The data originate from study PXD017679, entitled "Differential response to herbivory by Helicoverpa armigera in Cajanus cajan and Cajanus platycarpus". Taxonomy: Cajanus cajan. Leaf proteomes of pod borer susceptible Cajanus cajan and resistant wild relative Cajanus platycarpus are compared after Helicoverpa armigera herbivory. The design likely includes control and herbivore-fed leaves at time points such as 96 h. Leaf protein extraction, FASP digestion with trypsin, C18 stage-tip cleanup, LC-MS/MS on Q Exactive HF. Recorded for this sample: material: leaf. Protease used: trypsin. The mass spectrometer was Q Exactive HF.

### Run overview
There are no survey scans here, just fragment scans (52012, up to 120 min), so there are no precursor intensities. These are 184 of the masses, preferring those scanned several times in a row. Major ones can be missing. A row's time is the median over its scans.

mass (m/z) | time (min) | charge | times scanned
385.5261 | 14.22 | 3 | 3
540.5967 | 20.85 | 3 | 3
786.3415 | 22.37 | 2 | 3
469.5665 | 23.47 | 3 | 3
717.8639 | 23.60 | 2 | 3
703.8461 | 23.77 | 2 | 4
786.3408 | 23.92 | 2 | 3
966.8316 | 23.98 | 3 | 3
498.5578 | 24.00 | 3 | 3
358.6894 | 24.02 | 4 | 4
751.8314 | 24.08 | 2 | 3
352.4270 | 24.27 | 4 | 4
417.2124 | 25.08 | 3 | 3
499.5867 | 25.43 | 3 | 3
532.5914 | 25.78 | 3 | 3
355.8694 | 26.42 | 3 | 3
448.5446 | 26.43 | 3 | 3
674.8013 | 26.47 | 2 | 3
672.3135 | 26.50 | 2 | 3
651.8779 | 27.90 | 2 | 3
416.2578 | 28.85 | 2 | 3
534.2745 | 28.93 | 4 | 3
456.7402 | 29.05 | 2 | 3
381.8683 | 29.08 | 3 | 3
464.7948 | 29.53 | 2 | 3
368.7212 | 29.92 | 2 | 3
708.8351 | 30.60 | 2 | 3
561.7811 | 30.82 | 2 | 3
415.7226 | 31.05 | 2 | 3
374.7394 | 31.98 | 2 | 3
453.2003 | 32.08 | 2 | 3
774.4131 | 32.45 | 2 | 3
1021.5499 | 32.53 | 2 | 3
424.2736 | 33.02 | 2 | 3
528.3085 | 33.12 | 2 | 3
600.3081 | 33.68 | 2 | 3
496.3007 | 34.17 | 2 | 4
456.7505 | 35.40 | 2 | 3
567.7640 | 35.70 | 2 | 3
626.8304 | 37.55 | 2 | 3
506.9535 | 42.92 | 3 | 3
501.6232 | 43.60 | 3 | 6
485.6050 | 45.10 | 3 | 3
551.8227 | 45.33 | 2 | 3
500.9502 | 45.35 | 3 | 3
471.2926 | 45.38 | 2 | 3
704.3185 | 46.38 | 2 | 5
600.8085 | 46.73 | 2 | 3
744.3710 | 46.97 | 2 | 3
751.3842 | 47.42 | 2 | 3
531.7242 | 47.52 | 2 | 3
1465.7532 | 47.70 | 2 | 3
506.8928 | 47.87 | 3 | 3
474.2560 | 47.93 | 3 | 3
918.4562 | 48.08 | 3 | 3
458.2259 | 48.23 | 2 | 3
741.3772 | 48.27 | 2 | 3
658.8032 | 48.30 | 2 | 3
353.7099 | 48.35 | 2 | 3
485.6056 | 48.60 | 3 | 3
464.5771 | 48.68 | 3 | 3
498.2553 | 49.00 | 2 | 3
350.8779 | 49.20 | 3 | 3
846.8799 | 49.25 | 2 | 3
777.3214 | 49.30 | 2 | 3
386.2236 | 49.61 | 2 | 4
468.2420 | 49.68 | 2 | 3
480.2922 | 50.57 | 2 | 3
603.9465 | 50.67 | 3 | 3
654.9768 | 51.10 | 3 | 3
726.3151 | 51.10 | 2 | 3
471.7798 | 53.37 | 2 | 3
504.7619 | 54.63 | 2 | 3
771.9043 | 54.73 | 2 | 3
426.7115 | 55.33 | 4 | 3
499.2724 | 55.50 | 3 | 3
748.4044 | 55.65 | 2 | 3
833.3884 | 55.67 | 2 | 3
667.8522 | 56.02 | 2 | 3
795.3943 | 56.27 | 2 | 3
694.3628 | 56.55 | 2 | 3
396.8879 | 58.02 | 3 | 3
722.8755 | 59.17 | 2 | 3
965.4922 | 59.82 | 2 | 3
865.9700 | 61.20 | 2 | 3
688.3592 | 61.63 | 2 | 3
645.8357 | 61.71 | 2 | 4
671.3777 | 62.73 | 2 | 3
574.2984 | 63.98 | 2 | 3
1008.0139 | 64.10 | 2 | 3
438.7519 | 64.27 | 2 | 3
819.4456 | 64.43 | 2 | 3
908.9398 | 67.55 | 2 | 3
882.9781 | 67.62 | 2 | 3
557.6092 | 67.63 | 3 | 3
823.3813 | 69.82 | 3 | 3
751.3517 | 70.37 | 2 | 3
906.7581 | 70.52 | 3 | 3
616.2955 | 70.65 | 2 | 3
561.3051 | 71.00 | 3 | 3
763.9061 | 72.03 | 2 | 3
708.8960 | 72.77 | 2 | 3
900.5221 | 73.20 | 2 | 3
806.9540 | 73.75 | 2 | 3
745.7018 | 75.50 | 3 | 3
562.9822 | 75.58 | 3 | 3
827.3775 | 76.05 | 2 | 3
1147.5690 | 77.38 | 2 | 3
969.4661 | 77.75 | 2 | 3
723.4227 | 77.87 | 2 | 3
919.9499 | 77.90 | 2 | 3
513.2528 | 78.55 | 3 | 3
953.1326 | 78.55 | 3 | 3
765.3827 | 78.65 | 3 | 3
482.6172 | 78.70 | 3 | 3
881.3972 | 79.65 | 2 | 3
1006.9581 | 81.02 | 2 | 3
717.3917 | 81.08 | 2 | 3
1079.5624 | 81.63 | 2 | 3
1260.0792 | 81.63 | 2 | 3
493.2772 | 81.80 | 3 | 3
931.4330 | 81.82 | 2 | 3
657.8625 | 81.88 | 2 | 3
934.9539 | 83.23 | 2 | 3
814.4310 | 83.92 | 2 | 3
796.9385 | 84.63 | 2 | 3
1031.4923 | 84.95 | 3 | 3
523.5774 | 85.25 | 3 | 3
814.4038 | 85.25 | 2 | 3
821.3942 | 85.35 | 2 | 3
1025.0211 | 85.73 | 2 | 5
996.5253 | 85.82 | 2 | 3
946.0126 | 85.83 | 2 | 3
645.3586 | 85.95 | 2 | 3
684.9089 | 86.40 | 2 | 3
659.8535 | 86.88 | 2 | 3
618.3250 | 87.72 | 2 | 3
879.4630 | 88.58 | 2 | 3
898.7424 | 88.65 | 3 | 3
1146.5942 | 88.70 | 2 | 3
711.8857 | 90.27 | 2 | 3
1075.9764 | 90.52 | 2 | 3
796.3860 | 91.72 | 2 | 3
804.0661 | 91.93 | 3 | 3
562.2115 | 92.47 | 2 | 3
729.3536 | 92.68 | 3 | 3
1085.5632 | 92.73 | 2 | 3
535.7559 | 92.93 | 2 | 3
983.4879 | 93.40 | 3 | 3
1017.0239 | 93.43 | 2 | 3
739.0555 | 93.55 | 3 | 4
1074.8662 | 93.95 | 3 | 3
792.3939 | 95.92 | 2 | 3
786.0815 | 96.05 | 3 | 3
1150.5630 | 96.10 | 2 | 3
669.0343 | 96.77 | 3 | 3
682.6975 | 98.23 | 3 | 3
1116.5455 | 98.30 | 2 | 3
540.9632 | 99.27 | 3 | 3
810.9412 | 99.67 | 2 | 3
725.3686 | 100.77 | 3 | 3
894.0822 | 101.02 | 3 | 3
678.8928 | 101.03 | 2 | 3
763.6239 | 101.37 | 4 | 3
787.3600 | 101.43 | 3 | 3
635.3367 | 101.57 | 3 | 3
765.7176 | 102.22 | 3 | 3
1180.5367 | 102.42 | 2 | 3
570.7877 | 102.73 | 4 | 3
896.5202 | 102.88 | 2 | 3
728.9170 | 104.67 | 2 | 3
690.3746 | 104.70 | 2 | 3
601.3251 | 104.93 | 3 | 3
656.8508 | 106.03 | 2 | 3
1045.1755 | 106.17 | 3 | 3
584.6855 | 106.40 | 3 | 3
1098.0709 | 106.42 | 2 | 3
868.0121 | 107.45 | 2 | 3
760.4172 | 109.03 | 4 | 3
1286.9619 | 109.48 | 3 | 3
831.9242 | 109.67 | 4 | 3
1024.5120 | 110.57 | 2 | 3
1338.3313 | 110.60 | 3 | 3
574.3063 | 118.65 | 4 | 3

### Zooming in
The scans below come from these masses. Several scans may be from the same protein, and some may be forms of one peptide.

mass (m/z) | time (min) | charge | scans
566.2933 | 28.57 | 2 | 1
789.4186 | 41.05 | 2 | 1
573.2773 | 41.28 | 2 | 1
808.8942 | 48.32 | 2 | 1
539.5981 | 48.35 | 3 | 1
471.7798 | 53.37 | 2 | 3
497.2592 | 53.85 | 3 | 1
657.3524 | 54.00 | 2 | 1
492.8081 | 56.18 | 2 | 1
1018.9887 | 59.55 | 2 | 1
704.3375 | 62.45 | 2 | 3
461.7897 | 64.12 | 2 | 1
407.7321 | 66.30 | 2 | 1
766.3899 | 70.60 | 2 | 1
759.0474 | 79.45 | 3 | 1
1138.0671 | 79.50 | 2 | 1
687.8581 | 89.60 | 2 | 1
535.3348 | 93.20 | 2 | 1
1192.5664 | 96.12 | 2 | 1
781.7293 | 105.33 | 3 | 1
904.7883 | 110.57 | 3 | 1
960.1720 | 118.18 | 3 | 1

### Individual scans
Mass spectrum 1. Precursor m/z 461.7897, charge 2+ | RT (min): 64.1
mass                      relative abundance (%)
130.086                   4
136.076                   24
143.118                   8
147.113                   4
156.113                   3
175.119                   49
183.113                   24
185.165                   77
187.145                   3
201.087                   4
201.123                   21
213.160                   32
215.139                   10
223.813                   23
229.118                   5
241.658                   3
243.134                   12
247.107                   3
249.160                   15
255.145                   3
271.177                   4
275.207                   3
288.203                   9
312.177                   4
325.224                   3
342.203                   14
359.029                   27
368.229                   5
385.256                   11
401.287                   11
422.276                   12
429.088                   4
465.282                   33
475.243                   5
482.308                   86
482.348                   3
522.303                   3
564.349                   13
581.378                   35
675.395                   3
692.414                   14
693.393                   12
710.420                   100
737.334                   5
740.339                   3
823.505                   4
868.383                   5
Plausible peptides: {"VIEVPPIR": 0.98}
From: NADH dehydrogenase [ubiquinone] flavoprotein 2, mitochondrial (KK1_003031, A0A151SPM4)
Matched peaks:
710.420 y6+
482.308 y4+
185.165 a2+
175.119 y1+
581.378 y5+
465.282 y4-NH3+
213.160 b2+
201.123 internal-EV-CO
692.414 y6-H2O+
342.203 b3+
564.349 y5-NH3+
693.393 y6-NH3+
243.134 internal-IE
385.256 y3+
215.139 internal-IE-CO
288.203 y2+
229.118 internal-EV
368.229 y3-NH3+
271.177 y2-NH3+
823.505 y7+
241.658 y4++

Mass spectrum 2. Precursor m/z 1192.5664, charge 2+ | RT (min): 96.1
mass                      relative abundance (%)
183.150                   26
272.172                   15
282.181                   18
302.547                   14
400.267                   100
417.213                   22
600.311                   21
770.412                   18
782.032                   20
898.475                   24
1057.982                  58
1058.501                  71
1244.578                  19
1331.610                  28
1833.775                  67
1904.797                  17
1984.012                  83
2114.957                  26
Plausible peptides: no peptide assigned

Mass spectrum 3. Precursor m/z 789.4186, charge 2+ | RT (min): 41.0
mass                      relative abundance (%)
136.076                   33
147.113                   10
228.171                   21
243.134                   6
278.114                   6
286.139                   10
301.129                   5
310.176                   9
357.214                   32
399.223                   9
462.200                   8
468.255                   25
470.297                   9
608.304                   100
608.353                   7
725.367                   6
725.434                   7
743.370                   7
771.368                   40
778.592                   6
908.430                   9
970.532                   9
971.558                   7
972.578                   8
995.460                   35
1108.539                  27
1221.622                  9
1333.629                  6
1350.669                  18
Plausible peptides: {"VKEILSHYPSNYK": 0.99}
From: NADH dehydrogenase [ubiquinone] flavoprotein 2, mitochondrial (KK1_003031, A0A151SPM4)
Matched peaks:
608.304 y5+
771.368 y6+
995.460 y8+
136.076 imm(Y)
357.214 b3+
1108.539 y9+
228.171 b2+
1350.669 y11+
147.113 y1+
908.430 y7+
470.297 b4+
970.532 b8+
310.176 y2+
1221.622 y10+
462.200 internal-YPSN
243.134 internal-EI
278.114 internal-NY
301.129 internal-HY

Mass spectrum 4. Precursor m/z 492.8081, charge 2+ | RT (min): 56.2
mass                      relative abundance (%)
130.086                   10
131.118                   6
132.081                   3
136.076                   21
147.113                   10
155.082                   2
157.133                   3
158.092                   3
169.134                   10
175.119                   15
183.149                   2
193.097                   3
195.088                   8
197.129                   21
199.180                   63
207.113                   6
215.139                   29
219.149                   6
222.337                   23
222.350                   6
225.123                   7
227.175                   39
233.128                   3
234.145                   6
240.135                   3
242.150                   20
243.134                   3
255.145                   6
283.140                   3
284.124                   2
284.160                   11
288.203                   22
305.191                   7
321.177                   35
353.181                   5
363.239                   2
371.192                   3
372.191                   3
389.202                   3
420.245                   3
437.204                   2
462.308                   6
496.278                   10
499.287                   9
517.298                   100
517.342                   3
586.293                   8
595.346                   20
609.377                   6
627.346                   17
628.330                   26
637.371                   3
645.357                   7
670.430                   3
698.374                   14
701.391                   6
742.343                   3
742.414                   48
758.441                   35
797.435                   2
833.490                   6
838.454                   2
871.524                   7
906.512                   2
Plausible peptides: {"LLLQPVSSK": 0.99}
From: Reticuline oxidase-like protein (KK1_026105, A0A151SB55)
Matched peaks:
517.298 y5+
199.180 a2+
227.175 b2+
758.441 y7+
321.177 y3+
628.330 y6-NH3+
197.129 internal-PV
242.150 internal-LQ
627.346 y6-H2O+
284.160 internal-PVS
130.086 y1-NH3+
147.113 y1+
169.134 internal-PV-CO
499.287 y5-H2O+
871.524 y8+
645.357 y6+
234.145 y2+
371.192 internal-PVSS
420.245 y4+

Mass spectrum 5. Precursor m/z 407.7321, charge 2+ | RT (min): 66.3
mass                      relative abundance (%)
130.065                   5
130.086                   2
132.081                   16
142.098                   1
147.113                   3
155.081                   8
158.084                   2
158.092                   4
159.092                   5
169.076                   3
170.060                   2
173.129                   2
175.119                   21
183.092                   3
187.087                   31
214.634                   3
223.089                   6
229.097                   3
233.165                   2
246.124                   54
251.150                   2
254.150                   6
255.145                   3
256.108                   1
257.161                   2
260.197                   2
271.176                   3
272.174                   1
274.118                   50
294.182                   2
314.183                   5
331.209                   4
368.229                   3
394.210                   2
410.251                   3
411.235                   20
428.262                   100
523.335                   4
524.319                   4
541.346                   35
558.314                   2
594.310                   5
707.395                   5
Plausible peptides: {"SWIPGVR": 0.99}
From: Chlorophyll a-b binding protein, chloroplastic (KK1_022955, A0A151T0M7)
Matched peaks:
428.262 y4+
246.124 a2+
274.118 b2+
541.346 y5+
175.119 y1+
411.235 y4-NH3+
155.081 internal-PG
254.150 internal-PGV
159.092 imm(W)
314.183 y3-NH3+
331.209 y3+
158.092 y1-NH3+
524.319 y5-NH3+
214.634 y4++
271.176 y5++
410.251 y4-H2O+
257.161 y2-NH3+
256.108 b2-H2O+

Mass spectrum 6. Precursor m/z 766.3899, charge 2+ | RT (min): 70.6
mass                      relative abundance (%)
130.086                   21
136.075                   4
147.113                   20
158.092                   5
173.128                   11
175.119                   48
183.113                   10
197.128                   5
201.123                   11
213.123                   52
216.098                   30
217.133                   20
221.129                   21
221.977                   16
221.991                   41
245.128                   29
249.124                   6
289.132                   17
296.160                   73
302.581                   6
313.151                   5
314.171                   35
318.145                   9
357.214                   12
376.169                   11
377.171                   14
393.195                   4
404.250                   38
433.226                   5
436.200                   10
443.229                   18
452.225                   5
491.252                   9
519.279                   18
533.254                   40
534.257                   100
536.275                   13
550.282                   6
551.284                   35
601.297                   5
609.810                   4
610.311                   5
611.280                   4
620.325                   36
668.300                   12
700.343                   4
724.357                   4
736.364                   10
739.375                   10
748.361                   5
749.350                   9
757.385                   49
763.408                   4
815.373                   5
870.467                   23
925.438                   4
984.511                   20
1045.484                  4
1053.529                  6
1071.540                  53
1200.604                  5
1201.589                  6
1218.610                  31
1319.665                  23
Plausible peptides: {"[+42.0106]-AVTFSNLHTDSGLK": 0.99}
From: Elongation factor 1-beta 1 (KK1_016497, A0A151T4L0)
Matched peaks:
296.160 b3-H2O+
1071.540 y10+
213.123 b2+
757.385 y7+
404.250 y4+
620.325 y6+
314.171 b3+
1218.610 y11+
1319.665 y12+
870.467 y8+
221.129 internal-TF-CO
130.086 y1-NH3+
984.511 y9+
147.113 y1+
519.279 y5+
443.229 b4-H2O+
536.275 y10++
201.123 internal-VT
173.128 internal-VT-CO
183.113 internal-VT-H2O
739.375 y7-H2O+
1201.589 y11-NH3+
249.124 internal-TF
1053.529 y10-H2O+
610.311 y11++ isotope
601.297 y11-NH3++
452.225 internal-SNLH
1200.604 y11-H2O+
609.810 y11++

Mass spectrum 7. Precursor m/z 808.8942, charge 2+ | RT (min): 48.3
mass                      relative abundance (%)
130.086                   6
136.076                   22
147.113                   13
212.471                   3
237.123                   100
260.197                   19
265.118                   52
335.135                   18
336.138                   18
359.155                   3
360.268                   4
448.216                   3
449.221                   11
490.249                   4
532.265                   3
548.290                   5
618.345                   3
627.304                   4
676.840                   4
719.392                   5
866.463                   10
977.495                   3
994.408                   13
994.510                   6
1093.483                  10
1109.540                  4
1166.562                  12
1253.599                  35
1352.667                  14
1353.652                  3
Plausible peptides: {"TYVSGDQFTKDDIK": 0.99}
From: Elongation factor 1-beta 1 (KK1_016497, A0A151T4L0)
Matched peaks:
237.123 a2+
265.118 b2+
1253.599 y11+
136.076 imm(Y)
260.197 y2+
1352.667 y12+
147.113 y1+
1166.562 y10+
866.463 y7+
130.086 y1-NH3+
719.392 y6+
1109.540 y9+
627.304 y11++
490.249 y4+
676.840 y12++
618.345 y5+
359.155 internal-KDD
977.495 y8-NH3+

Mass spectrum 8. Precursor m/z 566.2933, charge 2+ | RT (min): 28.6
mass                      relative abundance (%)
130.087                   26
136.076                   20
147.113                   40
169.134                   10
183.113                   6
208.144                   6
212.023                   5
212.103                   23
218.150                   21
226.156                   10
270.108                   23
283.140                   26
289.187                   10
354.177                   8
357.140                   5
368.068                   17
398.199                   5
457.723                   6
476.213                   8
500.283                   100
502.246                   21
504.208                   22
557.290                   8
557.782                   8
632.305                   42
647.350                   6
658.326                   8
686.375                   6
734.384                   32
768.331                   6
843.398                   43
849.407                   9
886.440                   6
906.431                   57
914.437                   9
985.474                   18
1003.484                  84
Plausible peptides: {"KPGDSFPNAAK": 0.99}
From: a variant or close relative of Elongation factor 1-beta 1 (KK1_016497, A0A151T4L0)
Matched peaks:
500.283 y5+
1003.484 y10+
906.431 y9+
843.398 b8+
632.305 b6+
147.113 y1+
734.384 y7+
283.140 internal-PNA
130.087 y1-NH3+
212.103 internal-PN
270.108 internal-PGD
504.208 internal-PGDSF
502.246 y10++
218.150 y2+
985.474 b10+
289.187 y3+
226.156 b2+
914.437 b9+
849.407 y8+
557.782 p-NH3++
557.290 p-H2O++
354.177 internal-PNAA
457.723 b9++
886.440 a9+
647.350 y6+
208.144 b2-H2O+
357.140 internal-PGDS

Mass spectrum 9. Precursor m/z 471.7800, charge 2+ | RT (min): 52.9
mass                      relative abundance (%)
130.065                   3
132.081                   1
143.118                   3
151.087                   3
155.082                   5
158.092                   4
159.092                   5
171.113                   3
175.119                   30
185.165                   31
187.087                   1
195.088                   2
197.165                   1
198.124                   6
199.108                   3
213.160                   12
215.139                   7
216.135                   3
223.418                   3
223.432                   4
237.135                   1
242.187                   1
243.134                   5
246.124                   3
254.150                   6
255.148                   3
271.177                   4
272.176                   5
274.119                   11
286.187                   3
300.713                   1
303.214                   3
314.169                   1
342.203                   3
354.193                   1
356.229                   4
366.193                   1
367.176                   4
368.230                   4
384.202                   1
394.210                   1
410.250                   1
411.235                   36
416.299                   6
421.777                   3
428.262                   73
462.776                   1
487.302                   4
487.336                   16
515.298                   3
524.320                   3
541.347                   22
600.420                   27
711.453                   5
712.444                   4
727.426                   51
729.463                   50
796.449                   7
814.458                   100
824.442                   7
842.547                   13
Compared with scan 5, this peptide measures about 128.10 Da heavier. Shared peaks include that scan's y1+, y4+, y5+ and y5++.
Plausible peptides: {"KSWIPGVR": 0.99}
From: Chlorophyll a-b binding protein, chloroplastic (KK1_022955, A0A151T0M7)
Matched peaks:
814.458 y7+
428.262 y4+
727.426 y6+
411.235 y4-NH3+
175.119 y1+
541.347 y5+
274.119 internal-SW
796.449 y7-H2O+
254.150 internal-PGV
198.124 b2-H2O+
159.092 imm(W)
155.082 internal-PG
158.092 y1-NH3+
271.177 y5++
487.302 a4+
216.135 b2+
246.124 internal-SW-CO
524.320 y5-NH3+
199.108 b2-NH3+
515.298 b4+
410.250 y4-H2O+
384.202 b3-H2O+
462.776 p-H2O++

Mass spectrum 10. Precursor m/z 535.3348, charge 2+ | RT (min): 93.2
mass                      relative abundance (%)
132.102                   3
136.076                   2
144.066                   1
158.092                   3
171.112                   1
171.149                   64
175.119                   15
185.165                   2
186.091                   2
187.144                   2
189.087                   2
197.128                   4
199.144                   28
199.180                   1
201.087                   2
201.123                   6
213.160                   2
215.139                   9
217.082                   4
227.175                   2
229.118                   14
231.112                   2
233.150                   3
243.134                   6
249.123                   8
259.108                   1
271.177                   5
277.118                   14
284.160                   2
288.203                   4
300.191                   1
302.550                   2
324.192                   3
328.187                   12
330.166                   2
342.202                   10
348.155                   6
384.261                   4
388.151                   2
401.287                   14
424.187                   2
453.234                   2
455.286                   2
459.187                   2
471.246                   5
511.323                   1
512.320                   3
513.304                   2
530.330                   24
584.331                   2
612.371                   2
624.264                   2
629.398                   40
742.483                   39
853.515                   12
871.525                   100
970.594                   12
Plausible peptides: {"VVEIVELLR": 0.99}
From: NADH dehydrogenase [ubiquinone] flavoprotein 2, mitochondrial (KK1_003031, A0A151SPM4)
Matched peaks:
871.525 y7+
171.149 a2+
629.398 y5+
742.483 y6+
199.144 b2+
530.330 y4+
175.119 y1+
401.287 y3+
229.118 internal-VE
970.594 y8+
853.515 y7-H2O+
328.187 b3+
342.202 internal-VEI
215.139 internal-EI-CO
243.134 internal-EI
201.123 internal-VE-CO
271.177 y2-NH3+
471.246 internal-EIVE
288.203 y2+
384.261 y3-NH3+
324.192 internal-VEI-H2O
512.320 y4-H2O+
158.092 y1-NH3+
455.286 internal-IVEL
612.371 y5-NH3+
513.304 y4-NH3+
227.175 internal-LL
185.165 internal-IV-CO
213.160 internal-IV
199.180 internal-LL-CO
300.191 a3+

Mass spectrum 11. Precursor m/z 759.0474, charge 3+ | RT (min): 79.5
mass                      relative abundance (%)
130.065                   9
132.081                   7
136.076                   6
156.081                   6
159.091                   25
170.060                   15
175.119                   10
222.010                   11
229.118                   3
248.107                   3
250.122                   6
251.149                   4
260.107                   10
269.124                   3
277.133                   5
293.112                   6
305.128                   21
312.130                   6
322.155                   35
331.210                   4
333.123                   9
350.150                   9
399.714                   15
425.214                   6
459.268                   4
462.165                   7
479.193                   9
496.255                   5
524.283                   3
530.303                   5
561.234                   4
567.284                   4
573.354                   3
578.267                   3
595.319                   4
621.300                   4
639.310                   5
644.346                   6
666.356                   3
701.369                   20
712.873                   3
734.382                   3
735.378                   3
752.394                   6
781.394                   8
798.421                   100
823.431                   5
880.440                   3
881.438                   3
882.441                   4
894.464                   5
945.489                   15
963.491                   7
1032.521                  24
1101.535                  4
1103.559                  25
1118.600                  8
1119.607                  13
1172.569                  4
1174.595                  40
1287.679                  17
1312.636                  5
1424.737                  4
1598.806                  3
Plausible peptides: {"WYEVVSSHLAASFPGNAQGVR": 0.99}
From: Elongation factor 1-beta 1 (KK1_016497, A0A151T4L0)
Matched peaks:
798.421 y8+
1174.595 y12+
322.155 a2+
1103.559 y11+
159.091 imm(W)
1032.521 y10+
701.369 y7+
1287.679 y13+
399.714 y8++
945.489 y9+
175.119 y1+
350.150 b2+
479.193 b3+
781.394 y8-NH3+
963.491 y19++
293.112 internal-YE
644.346 y6+
136.076 imm(Y)
425.214 internal-SSHL
312.130 internal-SSH
530.303 y5+
1312.636 b12-H2O+
251.149 internal-HL
459.268 y4+
1101.535 b9+
331.210 y3+
1424.737 y14+
1172.569 b10+
269.124 internal-PGN
1598.806 y16+
229.118 internal-EV
712.873 y14++

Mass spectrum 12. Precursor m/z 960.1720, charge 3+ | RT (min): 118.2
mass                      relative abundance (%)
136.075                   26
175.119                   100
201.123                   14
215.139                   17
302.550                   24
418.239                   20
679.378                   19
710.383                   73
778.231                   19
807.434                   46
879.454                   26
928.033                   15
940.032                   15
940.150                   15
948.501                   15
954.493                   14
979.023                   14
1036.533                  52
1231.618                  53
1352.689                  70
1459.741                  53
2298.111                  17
Plausible peptides: no peptide assigned

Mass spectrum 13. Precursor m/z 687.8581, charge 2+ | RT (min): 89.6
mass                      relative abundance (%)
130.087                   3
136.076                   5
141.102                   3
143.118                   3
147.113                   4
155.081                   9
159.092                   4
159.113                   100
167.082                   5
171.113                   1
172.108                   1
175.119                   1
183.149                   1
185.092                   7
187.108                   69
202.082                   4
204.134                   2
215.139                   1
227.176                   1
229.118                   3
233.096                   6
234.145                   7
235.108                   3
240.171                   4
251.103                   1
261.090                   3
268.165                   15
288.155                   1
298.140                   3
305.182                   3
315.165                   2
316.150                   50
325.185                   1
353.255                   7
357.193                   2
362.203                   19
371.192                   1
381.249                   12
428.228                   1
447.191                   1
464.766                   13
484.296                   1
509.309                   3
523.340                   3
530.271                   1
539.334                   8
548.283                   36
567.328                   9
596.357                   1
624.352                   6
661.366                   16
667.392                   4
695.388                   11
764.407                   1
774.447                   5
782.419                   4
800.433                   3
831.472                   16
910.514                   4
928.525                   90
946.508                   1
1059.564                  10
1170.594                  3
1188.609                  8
Plausible peptides: {"SVEMPGLLWGASK": 0.99}
From: Elongation factor 1-beta 1 (KK1_016497, A0A151T4L0)
Matched peaks:
159.113 a2+
928.525 y9+
187.108 b2+
316.150 b3+
548.283 y5+
362.203 y4+
661.366 y6+
831.472 y8+
268.165 internal-PGL
464.766 y9++
381.249 internal-PGLL
1059.564 y10+
155.081 internal-PG
567.328 internal-PGLLW
1188.609 y11+
234.145 y2+
233.096 internal-EM-CO
624.352 internal-PGLLWG
774.447 y7+
910.514 y9-H2O+
159.092 imm(W)
147.113 y1+
143.118 internal-GL-CO
298.140 b3-H2O+
130.087 y1-NH3+
1170.594 y11-H2O+
305.182 y3+
261.090 internal-EM
229.118 internal-VE
357.193 internal-LWG
447.191 b4+
227.176 internal-LL
288.155 a3+
530.271 y5-H2O+
171.113 internal-GL
428.228 internal-LWGA

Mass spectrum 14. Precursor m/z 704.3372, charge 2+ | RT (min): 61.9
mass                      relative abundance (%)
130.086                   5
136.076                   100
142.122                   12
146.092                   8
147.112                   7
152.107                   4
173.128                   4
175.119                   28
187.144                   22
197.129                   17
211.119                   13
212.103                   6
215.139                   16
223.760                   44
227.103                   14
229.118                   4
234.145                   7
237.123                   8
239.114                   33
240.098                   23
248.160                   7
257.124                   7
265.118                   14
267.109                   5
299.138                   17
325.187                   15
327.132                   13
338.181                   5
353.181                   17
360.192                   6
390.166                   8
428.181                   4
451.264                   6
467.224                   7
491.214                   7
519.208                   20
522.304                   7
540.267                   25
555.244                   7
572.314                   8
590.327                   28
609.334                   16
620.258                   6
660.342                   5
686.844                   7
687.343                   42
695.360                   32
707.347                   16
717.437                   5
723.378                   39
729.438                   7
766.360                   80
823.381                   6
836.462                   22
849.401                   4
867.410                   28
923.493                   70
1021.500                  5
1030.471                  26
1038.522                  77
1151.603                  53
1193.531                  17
Plausible peptides: no reliable match

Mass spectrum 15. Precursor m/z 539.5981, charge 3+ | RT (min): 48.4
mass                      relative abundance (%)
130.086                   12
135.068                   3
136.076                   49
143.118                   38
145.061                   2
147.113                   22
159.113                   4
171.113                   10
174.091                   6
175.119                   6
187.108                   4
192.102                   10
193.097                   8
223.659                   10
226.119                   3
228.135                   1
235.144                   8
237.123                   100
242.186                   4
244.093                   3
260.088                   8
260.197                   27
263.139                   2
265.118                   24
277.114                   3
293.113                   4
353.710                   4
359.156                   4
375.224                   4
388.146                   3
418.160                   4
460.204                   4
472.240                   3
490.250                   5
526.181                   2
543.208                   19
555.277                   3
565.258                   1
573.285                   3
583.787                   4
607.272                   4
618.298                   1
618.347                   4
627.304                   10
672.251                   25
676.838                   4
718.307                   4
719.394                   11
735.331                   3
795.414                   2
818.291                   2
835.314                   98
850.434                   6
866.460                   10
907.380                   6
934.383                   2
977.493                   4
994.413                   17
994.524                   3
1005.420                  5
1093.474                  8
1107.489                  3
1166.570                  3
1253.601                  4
The same neutral mass as scan 7, in a different charge state and at about the same time. Recurring here: scan 7's y4+, y5+, y6+, y7+, y10+, y11+, y11++ and y12++.
Plausible peptides: {"TYVSGDQFTKDDIK": 0.99}
From: Elongation factor 1-beta 1 (KK1_016497, A0A151T4L0)
Matched peaks:
237.123 a2+
136.076 imm(Y)
260.197 y2+
265.118 b2+
147.113 y1+
130.086 y1-NH3+
719.394 y6+
627.304 y11++
866.460 y7+
260.088 internal-SGD
235.144 internal-YV-CO
490.250 y4+
375.224 y3+
977.493 y8-NH3+
676.838 y12++
1253.601 y11+
159.113 internal-VS-CO
460.204 internal-TKDD
359.156 internal-KDD
618.347 y5+
187.108 internal-VS
242.186 y2-H2O+
583.787 y10++
1166.570 y10+
388.146 internal-SGDQ
994.524 y8+
472.240 y4-H2O+
555.277 y9++
244.093 internal-DQ
145.061 internal-SG
263.139 internal-YV
618.298 y11-H2O++

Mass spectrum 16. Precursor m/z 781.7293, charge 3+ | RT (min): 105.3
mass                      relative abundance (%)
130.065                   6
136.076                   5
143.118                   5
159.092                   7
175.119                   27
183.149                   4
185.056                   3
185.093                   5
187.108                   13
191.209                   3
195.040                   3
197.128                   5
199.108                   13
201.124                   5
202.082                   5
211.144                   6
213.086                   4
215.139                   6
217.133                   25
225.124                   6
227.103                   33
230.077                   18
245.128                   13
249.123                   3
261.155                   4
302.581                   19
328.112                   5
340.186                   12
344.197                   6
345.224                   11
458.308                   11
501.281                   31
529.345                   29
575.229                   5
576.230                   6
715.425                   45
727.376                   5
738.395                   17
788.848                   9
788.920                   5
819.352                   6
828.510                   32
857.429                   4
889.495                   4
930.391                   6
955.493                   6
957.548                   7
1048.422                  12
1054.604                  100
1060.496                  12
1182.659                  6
Plausible peptides: {"DNPFSEDKDLQPEIWALGLR": 0.99}
From: HIPL1 protein (KK1_027507, A0A151S7A0)
Matched peaks:
1054.604 y9+
715.425 y6+
227.103 internal-PE
828.510 y7+
529.345 y5+
175.119 y1+
217.133 internal-PF-CO
230.077 b2+
245.128 internal-PF
199.108 internal-PE-CO
340.186 internal-PEI
1048.422 b9+
345.224 y3+
458.308 y4+
159.092 imm(W)
957.548 y8+
1182.659 y10+
576.230 internal-PFSED
202.082 a2+

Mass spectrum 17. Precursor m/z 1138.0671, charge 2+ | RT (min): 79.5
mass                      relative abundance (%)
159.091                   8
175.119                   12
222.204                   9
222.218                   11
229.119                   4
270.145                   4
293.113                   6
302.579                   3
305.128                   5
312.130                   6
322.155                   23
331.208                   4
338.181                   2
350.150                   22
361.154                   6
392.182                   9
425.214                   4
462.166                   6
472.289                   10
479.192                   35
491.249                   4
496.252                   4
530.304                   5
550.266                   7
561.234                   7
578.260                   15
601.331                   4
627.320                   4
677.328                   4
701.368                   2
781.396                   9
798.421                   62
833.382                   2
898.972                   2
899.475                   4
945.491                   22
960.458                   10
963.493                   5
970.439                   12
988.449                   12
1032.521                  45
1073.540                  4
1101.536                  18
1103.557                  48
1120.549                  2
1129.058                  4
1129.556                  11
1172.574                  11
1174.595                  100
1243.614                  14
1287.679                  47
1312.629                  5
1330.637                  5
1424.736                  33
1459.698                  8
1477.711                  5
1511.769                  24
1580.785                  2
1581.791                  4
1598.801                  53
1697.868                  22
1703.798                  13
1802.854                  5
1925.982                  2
The same neutral mass as scan 11, at another charge and at about the same time. Shared peaks include scan 11's y9+, y10+, y11+, y12+, y13+, y14+, y16+ and y19++.
Plausible peptides: {"WYEVVSSHLAASFPGNAQGVR": 0.99}
From: Elongation factor 1-beta 1 (KK1_016497, A0A151T4L0)
Matched peaks:
1174.595 y12+
798.421 y8+
1598.801 y16+
1103.557 y11+
1287.679 y13+
1032.521 y10+
479.192 b3+
1424.736 y14+
1511.769 y15+
322.155 a2+
350.150 b2+
945.491 y9+
1697.868 y17+
1101.536 b9+
578.260 b4+
1243.614 b11+
988.449 b8+
970.439 b8-H2O+
175.119 y1+
1172.574 b10+
1129.556 p-NH3++
960.458 a8+
392.182 internal-YEV
781.396 y8-NH3+
1459.698 b13-H2O+
159.091 imm(W)
550.266 a4+
293.113 internal-YE
312.130 internal-SSH
1330.637 b12+
530.304 y5+
963.493 y19++
1477.711 b13+
1312.629 b12-H2O+
677.328 b5+
425.214 internal-SSHL
331.208 y3+
491.249 internal-YEVV
229.119 internal-EV
1129.058 p-H2O++
1073.540 a9+
627.320 y6-NH3+
1581.791 y16-H2O+ isotope
899.475 y18++ isotope
701.368 y7+
898.972 y18++
338.181 internal-SHL
1925.982 y19+
1580.785 y16-H2O+
833.382 b7-H2O+

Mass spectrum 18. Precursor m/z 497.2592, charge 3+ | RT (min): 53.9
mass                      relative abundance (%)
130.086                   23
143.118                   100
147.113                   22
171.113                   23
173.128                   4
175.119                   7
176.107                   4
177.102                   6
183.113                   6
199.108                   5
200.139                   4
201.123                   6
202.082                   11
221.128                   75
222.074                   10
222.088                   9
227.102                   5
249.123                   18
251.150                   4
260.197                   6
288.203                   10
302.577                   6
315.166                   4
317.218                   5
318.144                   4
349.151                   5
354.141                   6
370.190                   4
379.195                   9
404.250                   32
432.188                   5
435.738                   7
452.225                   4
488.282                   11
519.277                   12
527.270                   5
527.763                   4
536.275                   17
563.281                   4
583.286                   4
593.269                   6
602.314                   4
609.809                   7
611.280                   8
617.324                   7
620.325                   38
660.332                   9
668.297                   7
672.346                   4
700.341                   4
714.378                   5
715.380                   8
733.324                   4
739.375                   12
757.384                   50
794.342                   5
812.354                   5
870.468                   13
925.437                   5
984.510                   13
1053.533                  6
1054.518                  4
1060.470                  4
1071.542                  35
Against scan 6, this peptide measures about 42.01 Da lighter. Shared peaks include that scan's y5+, y6+, y7+, y8+, y9+, y10+, y10++ and y11++. Moved by the same mass: scan 6's b2+ to 171.113.
Plausible peptides: {"AVTFSNLHTDSGLK": 0.99}
From: Elongation factor 1-beta 1 (KK1_016497, A0A151T4L0)
Matched peaks:
143.118 a2+
221.128 internal-TF-CO
757.384 y7+
620.325 y6+
1071.542 y10+
404.250 y4+
171.113 b2+
130.086 y1-NH3+
147.113 y1+
249.123 internal-TF
536.275 y10++
984.510 y9+
870.468 y8+
739.375 y7-H2O+
519.277 y5+
202.082 internal-SN
379.195 y7++
660.332 y12++
715.380 b7-H2O+
609.809 y11++
435.738 y8++
201.123 internal-VT
354.141 internal-HTD
183.113 internal-VT-H2O
1053.533 y10-H2O+
260.197 y2+
527.270 y10-H2O++
349.151 internal-FSN
317.218 y3+
527.763 y10-NH3++
452.225 internal-SNLH
370.190 y7-H2O++
1054.518 y10-NH3+
315.166 internal-SNL
602.314 y6-H2O+
251.150 internal-LH
173.128 internal-VT-CO

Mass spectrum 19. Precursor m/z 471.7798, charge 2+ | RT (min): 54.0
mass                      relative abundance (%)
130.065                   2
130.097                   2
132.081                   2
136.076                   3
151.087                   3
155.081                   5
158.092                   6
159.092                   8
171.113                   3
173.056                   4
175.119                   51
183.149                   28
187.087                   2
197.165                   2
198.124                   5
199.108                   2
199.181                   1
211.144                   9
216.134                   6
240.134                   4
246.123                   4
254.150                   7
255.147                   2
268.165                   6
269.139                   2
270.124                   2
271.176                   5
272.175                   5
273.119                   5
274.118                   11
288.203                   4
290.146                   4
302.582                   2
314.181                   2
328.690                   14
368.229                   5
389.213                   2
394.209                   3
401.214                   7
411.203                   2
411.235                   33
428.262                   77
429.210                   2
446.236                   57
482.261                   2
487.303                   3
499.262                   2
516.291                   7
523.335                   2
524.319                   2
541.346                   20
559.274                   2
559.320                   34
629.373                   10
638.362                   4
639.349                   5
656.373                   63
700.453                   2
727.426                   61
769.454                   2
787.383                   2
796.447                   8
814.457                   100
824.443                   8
Same precursor as scan 9. Recurring here: scan 9's b2+, y1+, y4+, y5+, y5++, y6+ and y7+.
Plausible peptides: {"KSWIPGVR": 0.99}
From: Chlorophyll a-b binding protein, chloroplastic (KK1_022955, A0A151T0M7)
Matched peaks:
814.457 y7+
428.262 y4+
727.426 y6+
175.119 y1+
411.235 y4-NH3+
183.149 internal-IP-CO
541.346 y5+
274.118 internal-SW
211.144 internal-IP
796.447 y7-H2O+
159.092 imm(W)
254.150 internal-PGV
158.092 y1-NH3+
268.165 internal-IPG
216.134 b2+
198.124 b2-H2O+
271.176 y5++
155.081 internal-PG
246.123 internal-SW-CO
199.108 b2-NH3+
524.319 y5-NH3+
314.181 y3-NH3+

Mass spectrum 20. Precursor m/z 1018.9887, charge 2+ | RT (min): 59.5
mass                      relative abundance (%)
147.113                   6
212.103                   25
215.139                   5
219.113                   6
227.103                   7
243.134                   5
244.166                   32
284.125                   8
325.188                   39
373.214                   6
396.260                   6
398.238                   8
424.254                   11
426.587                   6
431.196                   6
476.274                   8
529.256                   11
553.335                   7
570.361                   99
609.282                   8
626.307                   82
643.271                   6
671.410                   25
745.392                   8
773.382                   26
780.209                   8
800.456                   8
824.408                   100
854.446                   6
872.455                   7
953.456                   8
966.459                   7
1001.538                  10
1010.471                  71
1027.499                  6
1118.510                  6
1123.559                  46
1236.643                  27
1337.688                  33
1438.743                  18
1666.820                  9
Plausible peptides: {"SGPEGGNTTLLGEPTPPPC[+57.0215]R": 0.99}
From: NADH dehydrogenase [ubiquinone] flavoprotein 2, mitochondrial (KK1_003031, A0A151SPM4)
Matched peaks:
824.408 y7+
626.307 y5+
1010.471 y9+
1123.559 y10+
1337.688 y12+
1236.643 y11+
1438.743 y13+
529.256 y4+
1666.820 y16+
953.456 y8+
609.282 y5-NH3+
284.125 internal-GPE
227.103 internal-PE
966.459 y19-H2O++
1027.499 b11+
215.139 internal-TL

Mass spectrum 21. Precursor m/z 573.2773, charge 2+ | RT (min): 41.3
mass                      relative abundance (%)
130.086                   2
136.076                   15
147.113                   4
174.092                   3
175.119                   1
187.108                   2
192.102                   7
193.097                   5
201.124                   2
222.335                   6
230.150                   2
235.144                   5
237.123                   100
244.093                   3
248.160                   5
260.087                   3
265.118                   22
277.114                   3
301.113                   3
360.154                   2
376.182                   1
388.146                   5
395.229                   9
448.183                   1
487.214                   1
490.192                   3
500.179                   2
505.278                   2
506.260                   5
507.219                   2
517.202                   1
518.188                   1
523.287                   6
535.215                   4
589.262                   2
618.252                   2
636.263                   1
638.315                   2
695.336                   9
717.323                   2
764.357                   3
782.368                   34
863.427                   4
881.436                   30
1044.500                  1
Compared with scan 15, this peptide measures about 471.23 Da lighter. The peaks in common include that scan's b2+ and y1+. Shifted by that mass: scan 15's y6+ to 248.160 (y2+ here), y7+ to 395.229 (y3+ here), y8+ to 523.287 (y4+ here), y10+ to 695.336 (y6+ here), y11+ to 782.368 (y7+ here).
Plausible peptides: {"TYVSGDQFTK": 0.99}
From: Elongation factor 1-beta 1 (KK1_016497, A0A151T4L0)
Matched peaks:
237.123 a2+
782.368 y7+
881.436 y8+
265.118 b2+
136.076 imm(Y)
695.336 y6+
395.229 y3+
523.287 y4+
506.260 y4-NH3+
388.146 internal-SGDQ
248.160 y2+
863.427 y8-H2O+
147.113 y1+
260.087 internal-SGD
764.357 y7-H2O+
244.093 internal-DQ
301.113 internal-GDQ
505.278 y4-H2O+
638.315 y5+
187.108 internal-VS
130.086 y1-NH3+
230.150 y2-H2O+
1044.500 y9+
448.183 internal-GDQF

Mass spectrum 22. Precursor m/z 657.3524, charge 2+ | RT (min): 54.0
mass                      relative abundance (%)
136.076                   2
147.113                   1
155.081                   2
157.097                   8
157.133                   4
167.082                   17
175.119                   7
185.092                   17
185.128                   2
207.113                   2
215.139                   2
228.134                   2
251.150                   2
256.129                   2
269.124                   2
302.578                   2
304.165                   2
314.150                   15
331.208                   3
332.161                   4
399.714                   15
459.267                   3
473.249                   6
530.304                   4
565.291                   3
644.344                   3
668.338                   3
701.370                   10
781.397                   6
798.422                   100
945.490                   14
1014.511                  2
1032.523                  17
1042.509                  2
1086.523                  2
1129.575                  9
Plausible peptides: {"LAPSFPGNAQGVR": 0.99}
From: a variant or close relative of Elongation factor 1-beta 1 (KK1_016497, A0A151T4L0)
Matched peaks:
798.422 y8+
167.082 internal-PS-H2O
185.092 internal-PS
1032.523 y10+
399.714 y8++
314.150 internal-PSF-H2O
945.490 y9+
701.370 y7+
1129.575 y11+
157.097 internal-GV
175.119 y1+
781.397 y8-NH3+
473.249 y9++
332.161 internal-PSF
157.133 a2+
530.304 y5+
644.344 y6+
565.291 y11++
459.267 y4+
331.208 y3+
185.128 b2+
1014.511 y10-H2O+
256.129 internal-APS
269.124 internal-PGN
155.081 internal-PG

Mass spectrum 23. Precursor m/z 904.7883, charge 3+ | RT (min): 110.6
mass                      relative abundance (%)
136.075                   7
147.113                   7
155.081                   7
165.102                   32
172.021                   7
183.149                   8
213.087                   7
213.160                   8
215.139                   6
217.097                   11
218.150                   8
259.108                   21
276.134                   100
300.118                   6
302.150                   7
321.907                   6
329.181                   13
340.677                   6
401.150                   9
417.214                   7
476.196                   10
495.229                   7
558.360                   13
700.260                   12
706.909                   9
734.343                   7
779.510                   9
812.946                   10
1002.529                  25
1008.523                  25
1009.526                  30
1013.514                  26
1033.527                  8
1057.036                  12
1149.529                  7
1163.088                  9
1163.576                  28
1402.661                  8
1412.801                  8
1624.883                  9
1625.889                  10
Plausible peptides: none found

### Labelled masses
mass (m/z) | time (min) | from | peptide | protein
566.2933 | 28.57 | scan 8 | KPGDSFPNAAK | a variant or close relative of Elongation factor 1-beta 1 (A0A151T4L0)
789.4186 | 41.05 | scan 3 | VKEILSHYPSNYK | NADH dehydrogenase [ubiquinone] flavoprotein 2, mitochondrial (A0A151SPM4)
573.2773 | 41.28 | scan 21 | TYVSGDQFTK | Elongation factor 1-beta 1 (A0A151T4L0)
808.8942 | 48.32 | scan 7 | TYVSGDQFTKDDIK | Elongation factor 1-beta 1 (A0A151T4L0)
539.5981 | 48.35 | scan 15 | TYVSGDQFTKDDIK | Elongation factor 1-beta 1 (A0A151T4L0)
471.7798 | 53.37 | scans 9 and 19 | KSWIPGVR | Chlorophyll a-b binding protein, chloroplastic (A0A151T0M7)
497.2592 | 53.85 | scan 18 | AVTFSNLHTDSGLK | Elongation factor 1-beta 1 (A0A151T4L0)
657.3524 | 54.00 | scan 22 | LAPSFPGNAQGVR | a variant or close relative of Elongation factor 1-beta 1 (A0A151T4L0)
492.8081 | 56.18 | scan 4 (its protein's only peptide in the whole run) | LLLQPVSSK | Reticuline oxidase-like protein (A0A151SB55) (rests on one peptide)
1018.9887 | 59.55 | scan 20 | SGPEGGNTTLLGEPTPPPC[+57.0215]R | NADH dehydrogenase [ubiquinone] flavoprotein 2, mitochondrial (A0A151SPM4)
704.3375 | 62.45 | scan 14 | unlabelled | -
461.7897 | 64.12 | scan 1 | VIEVPPIR | NADH dehydrogenase [ubiquinone] flavoprotein 2, mitochondrial (A0A151SPM4)
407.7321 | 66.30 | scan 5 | SWIPGVR | Chlorophyll a-b binding protein, chloroplastic (A0A151T0M7)
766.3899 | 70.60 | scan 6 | [+42.0106]-AVTFSNLHTDSGLK | Elongation factor 1-beta 1 (A0A151T4L0)
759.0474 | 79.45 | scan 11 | WYEVVSSHLAASFPGNAQGVR | Elongation factor 1-beta 1 (A0A151T4L0)
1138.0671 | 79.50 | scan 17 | WYEVVSSHLAASFPGNAQGVR | Elongation factor 1-beta 1 (A0A151T4L0)
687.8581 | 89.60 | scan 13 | SVEMPGLLWGASK | Elongation factor 1-beta 1 (A0A151T4L0)
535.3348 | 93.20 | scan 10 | VVEIVELLR | NADH dehydrogenase [ubiquinone] flavoprotein 2, mitochondrial (A0A151SPM4)
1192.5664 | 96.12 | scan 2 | unlabelled | -
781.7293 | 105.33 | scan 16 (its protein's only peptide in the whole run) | DNPFSEDKDLQPEIWALGLR | HIPL1 protein (A0A151S7A0) (rests on one peptide)
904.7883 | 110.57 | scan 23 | unlabelled | -
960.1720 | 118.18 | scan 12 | unlabelled | -

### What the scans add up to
- Scans 1, 3, 10 and 20: 4 peptides of NADH dehydrogenase [ubiquinone] flavoprotein 2, mitochondrial (KK1_003031, A0A151SPM4). These scans cover residues 53-65, 95-102, 202-210 and 227-246 of its 251 residues.
- Scans 5, 9 and 19: 2 peptides of Chlorophyll a-b binding protein, chloroplastic (KK1_022955, A0A151T0M7). These scans cover residues 55-62 of its 195 residues.
- Scans 6, 7, 8, 11, 13, 15, 17, 18, 21 and 22: 7 peptides of Elongation factor 1-beta 1 (KK1_016497, A0A151T4L0) or of its close relatives.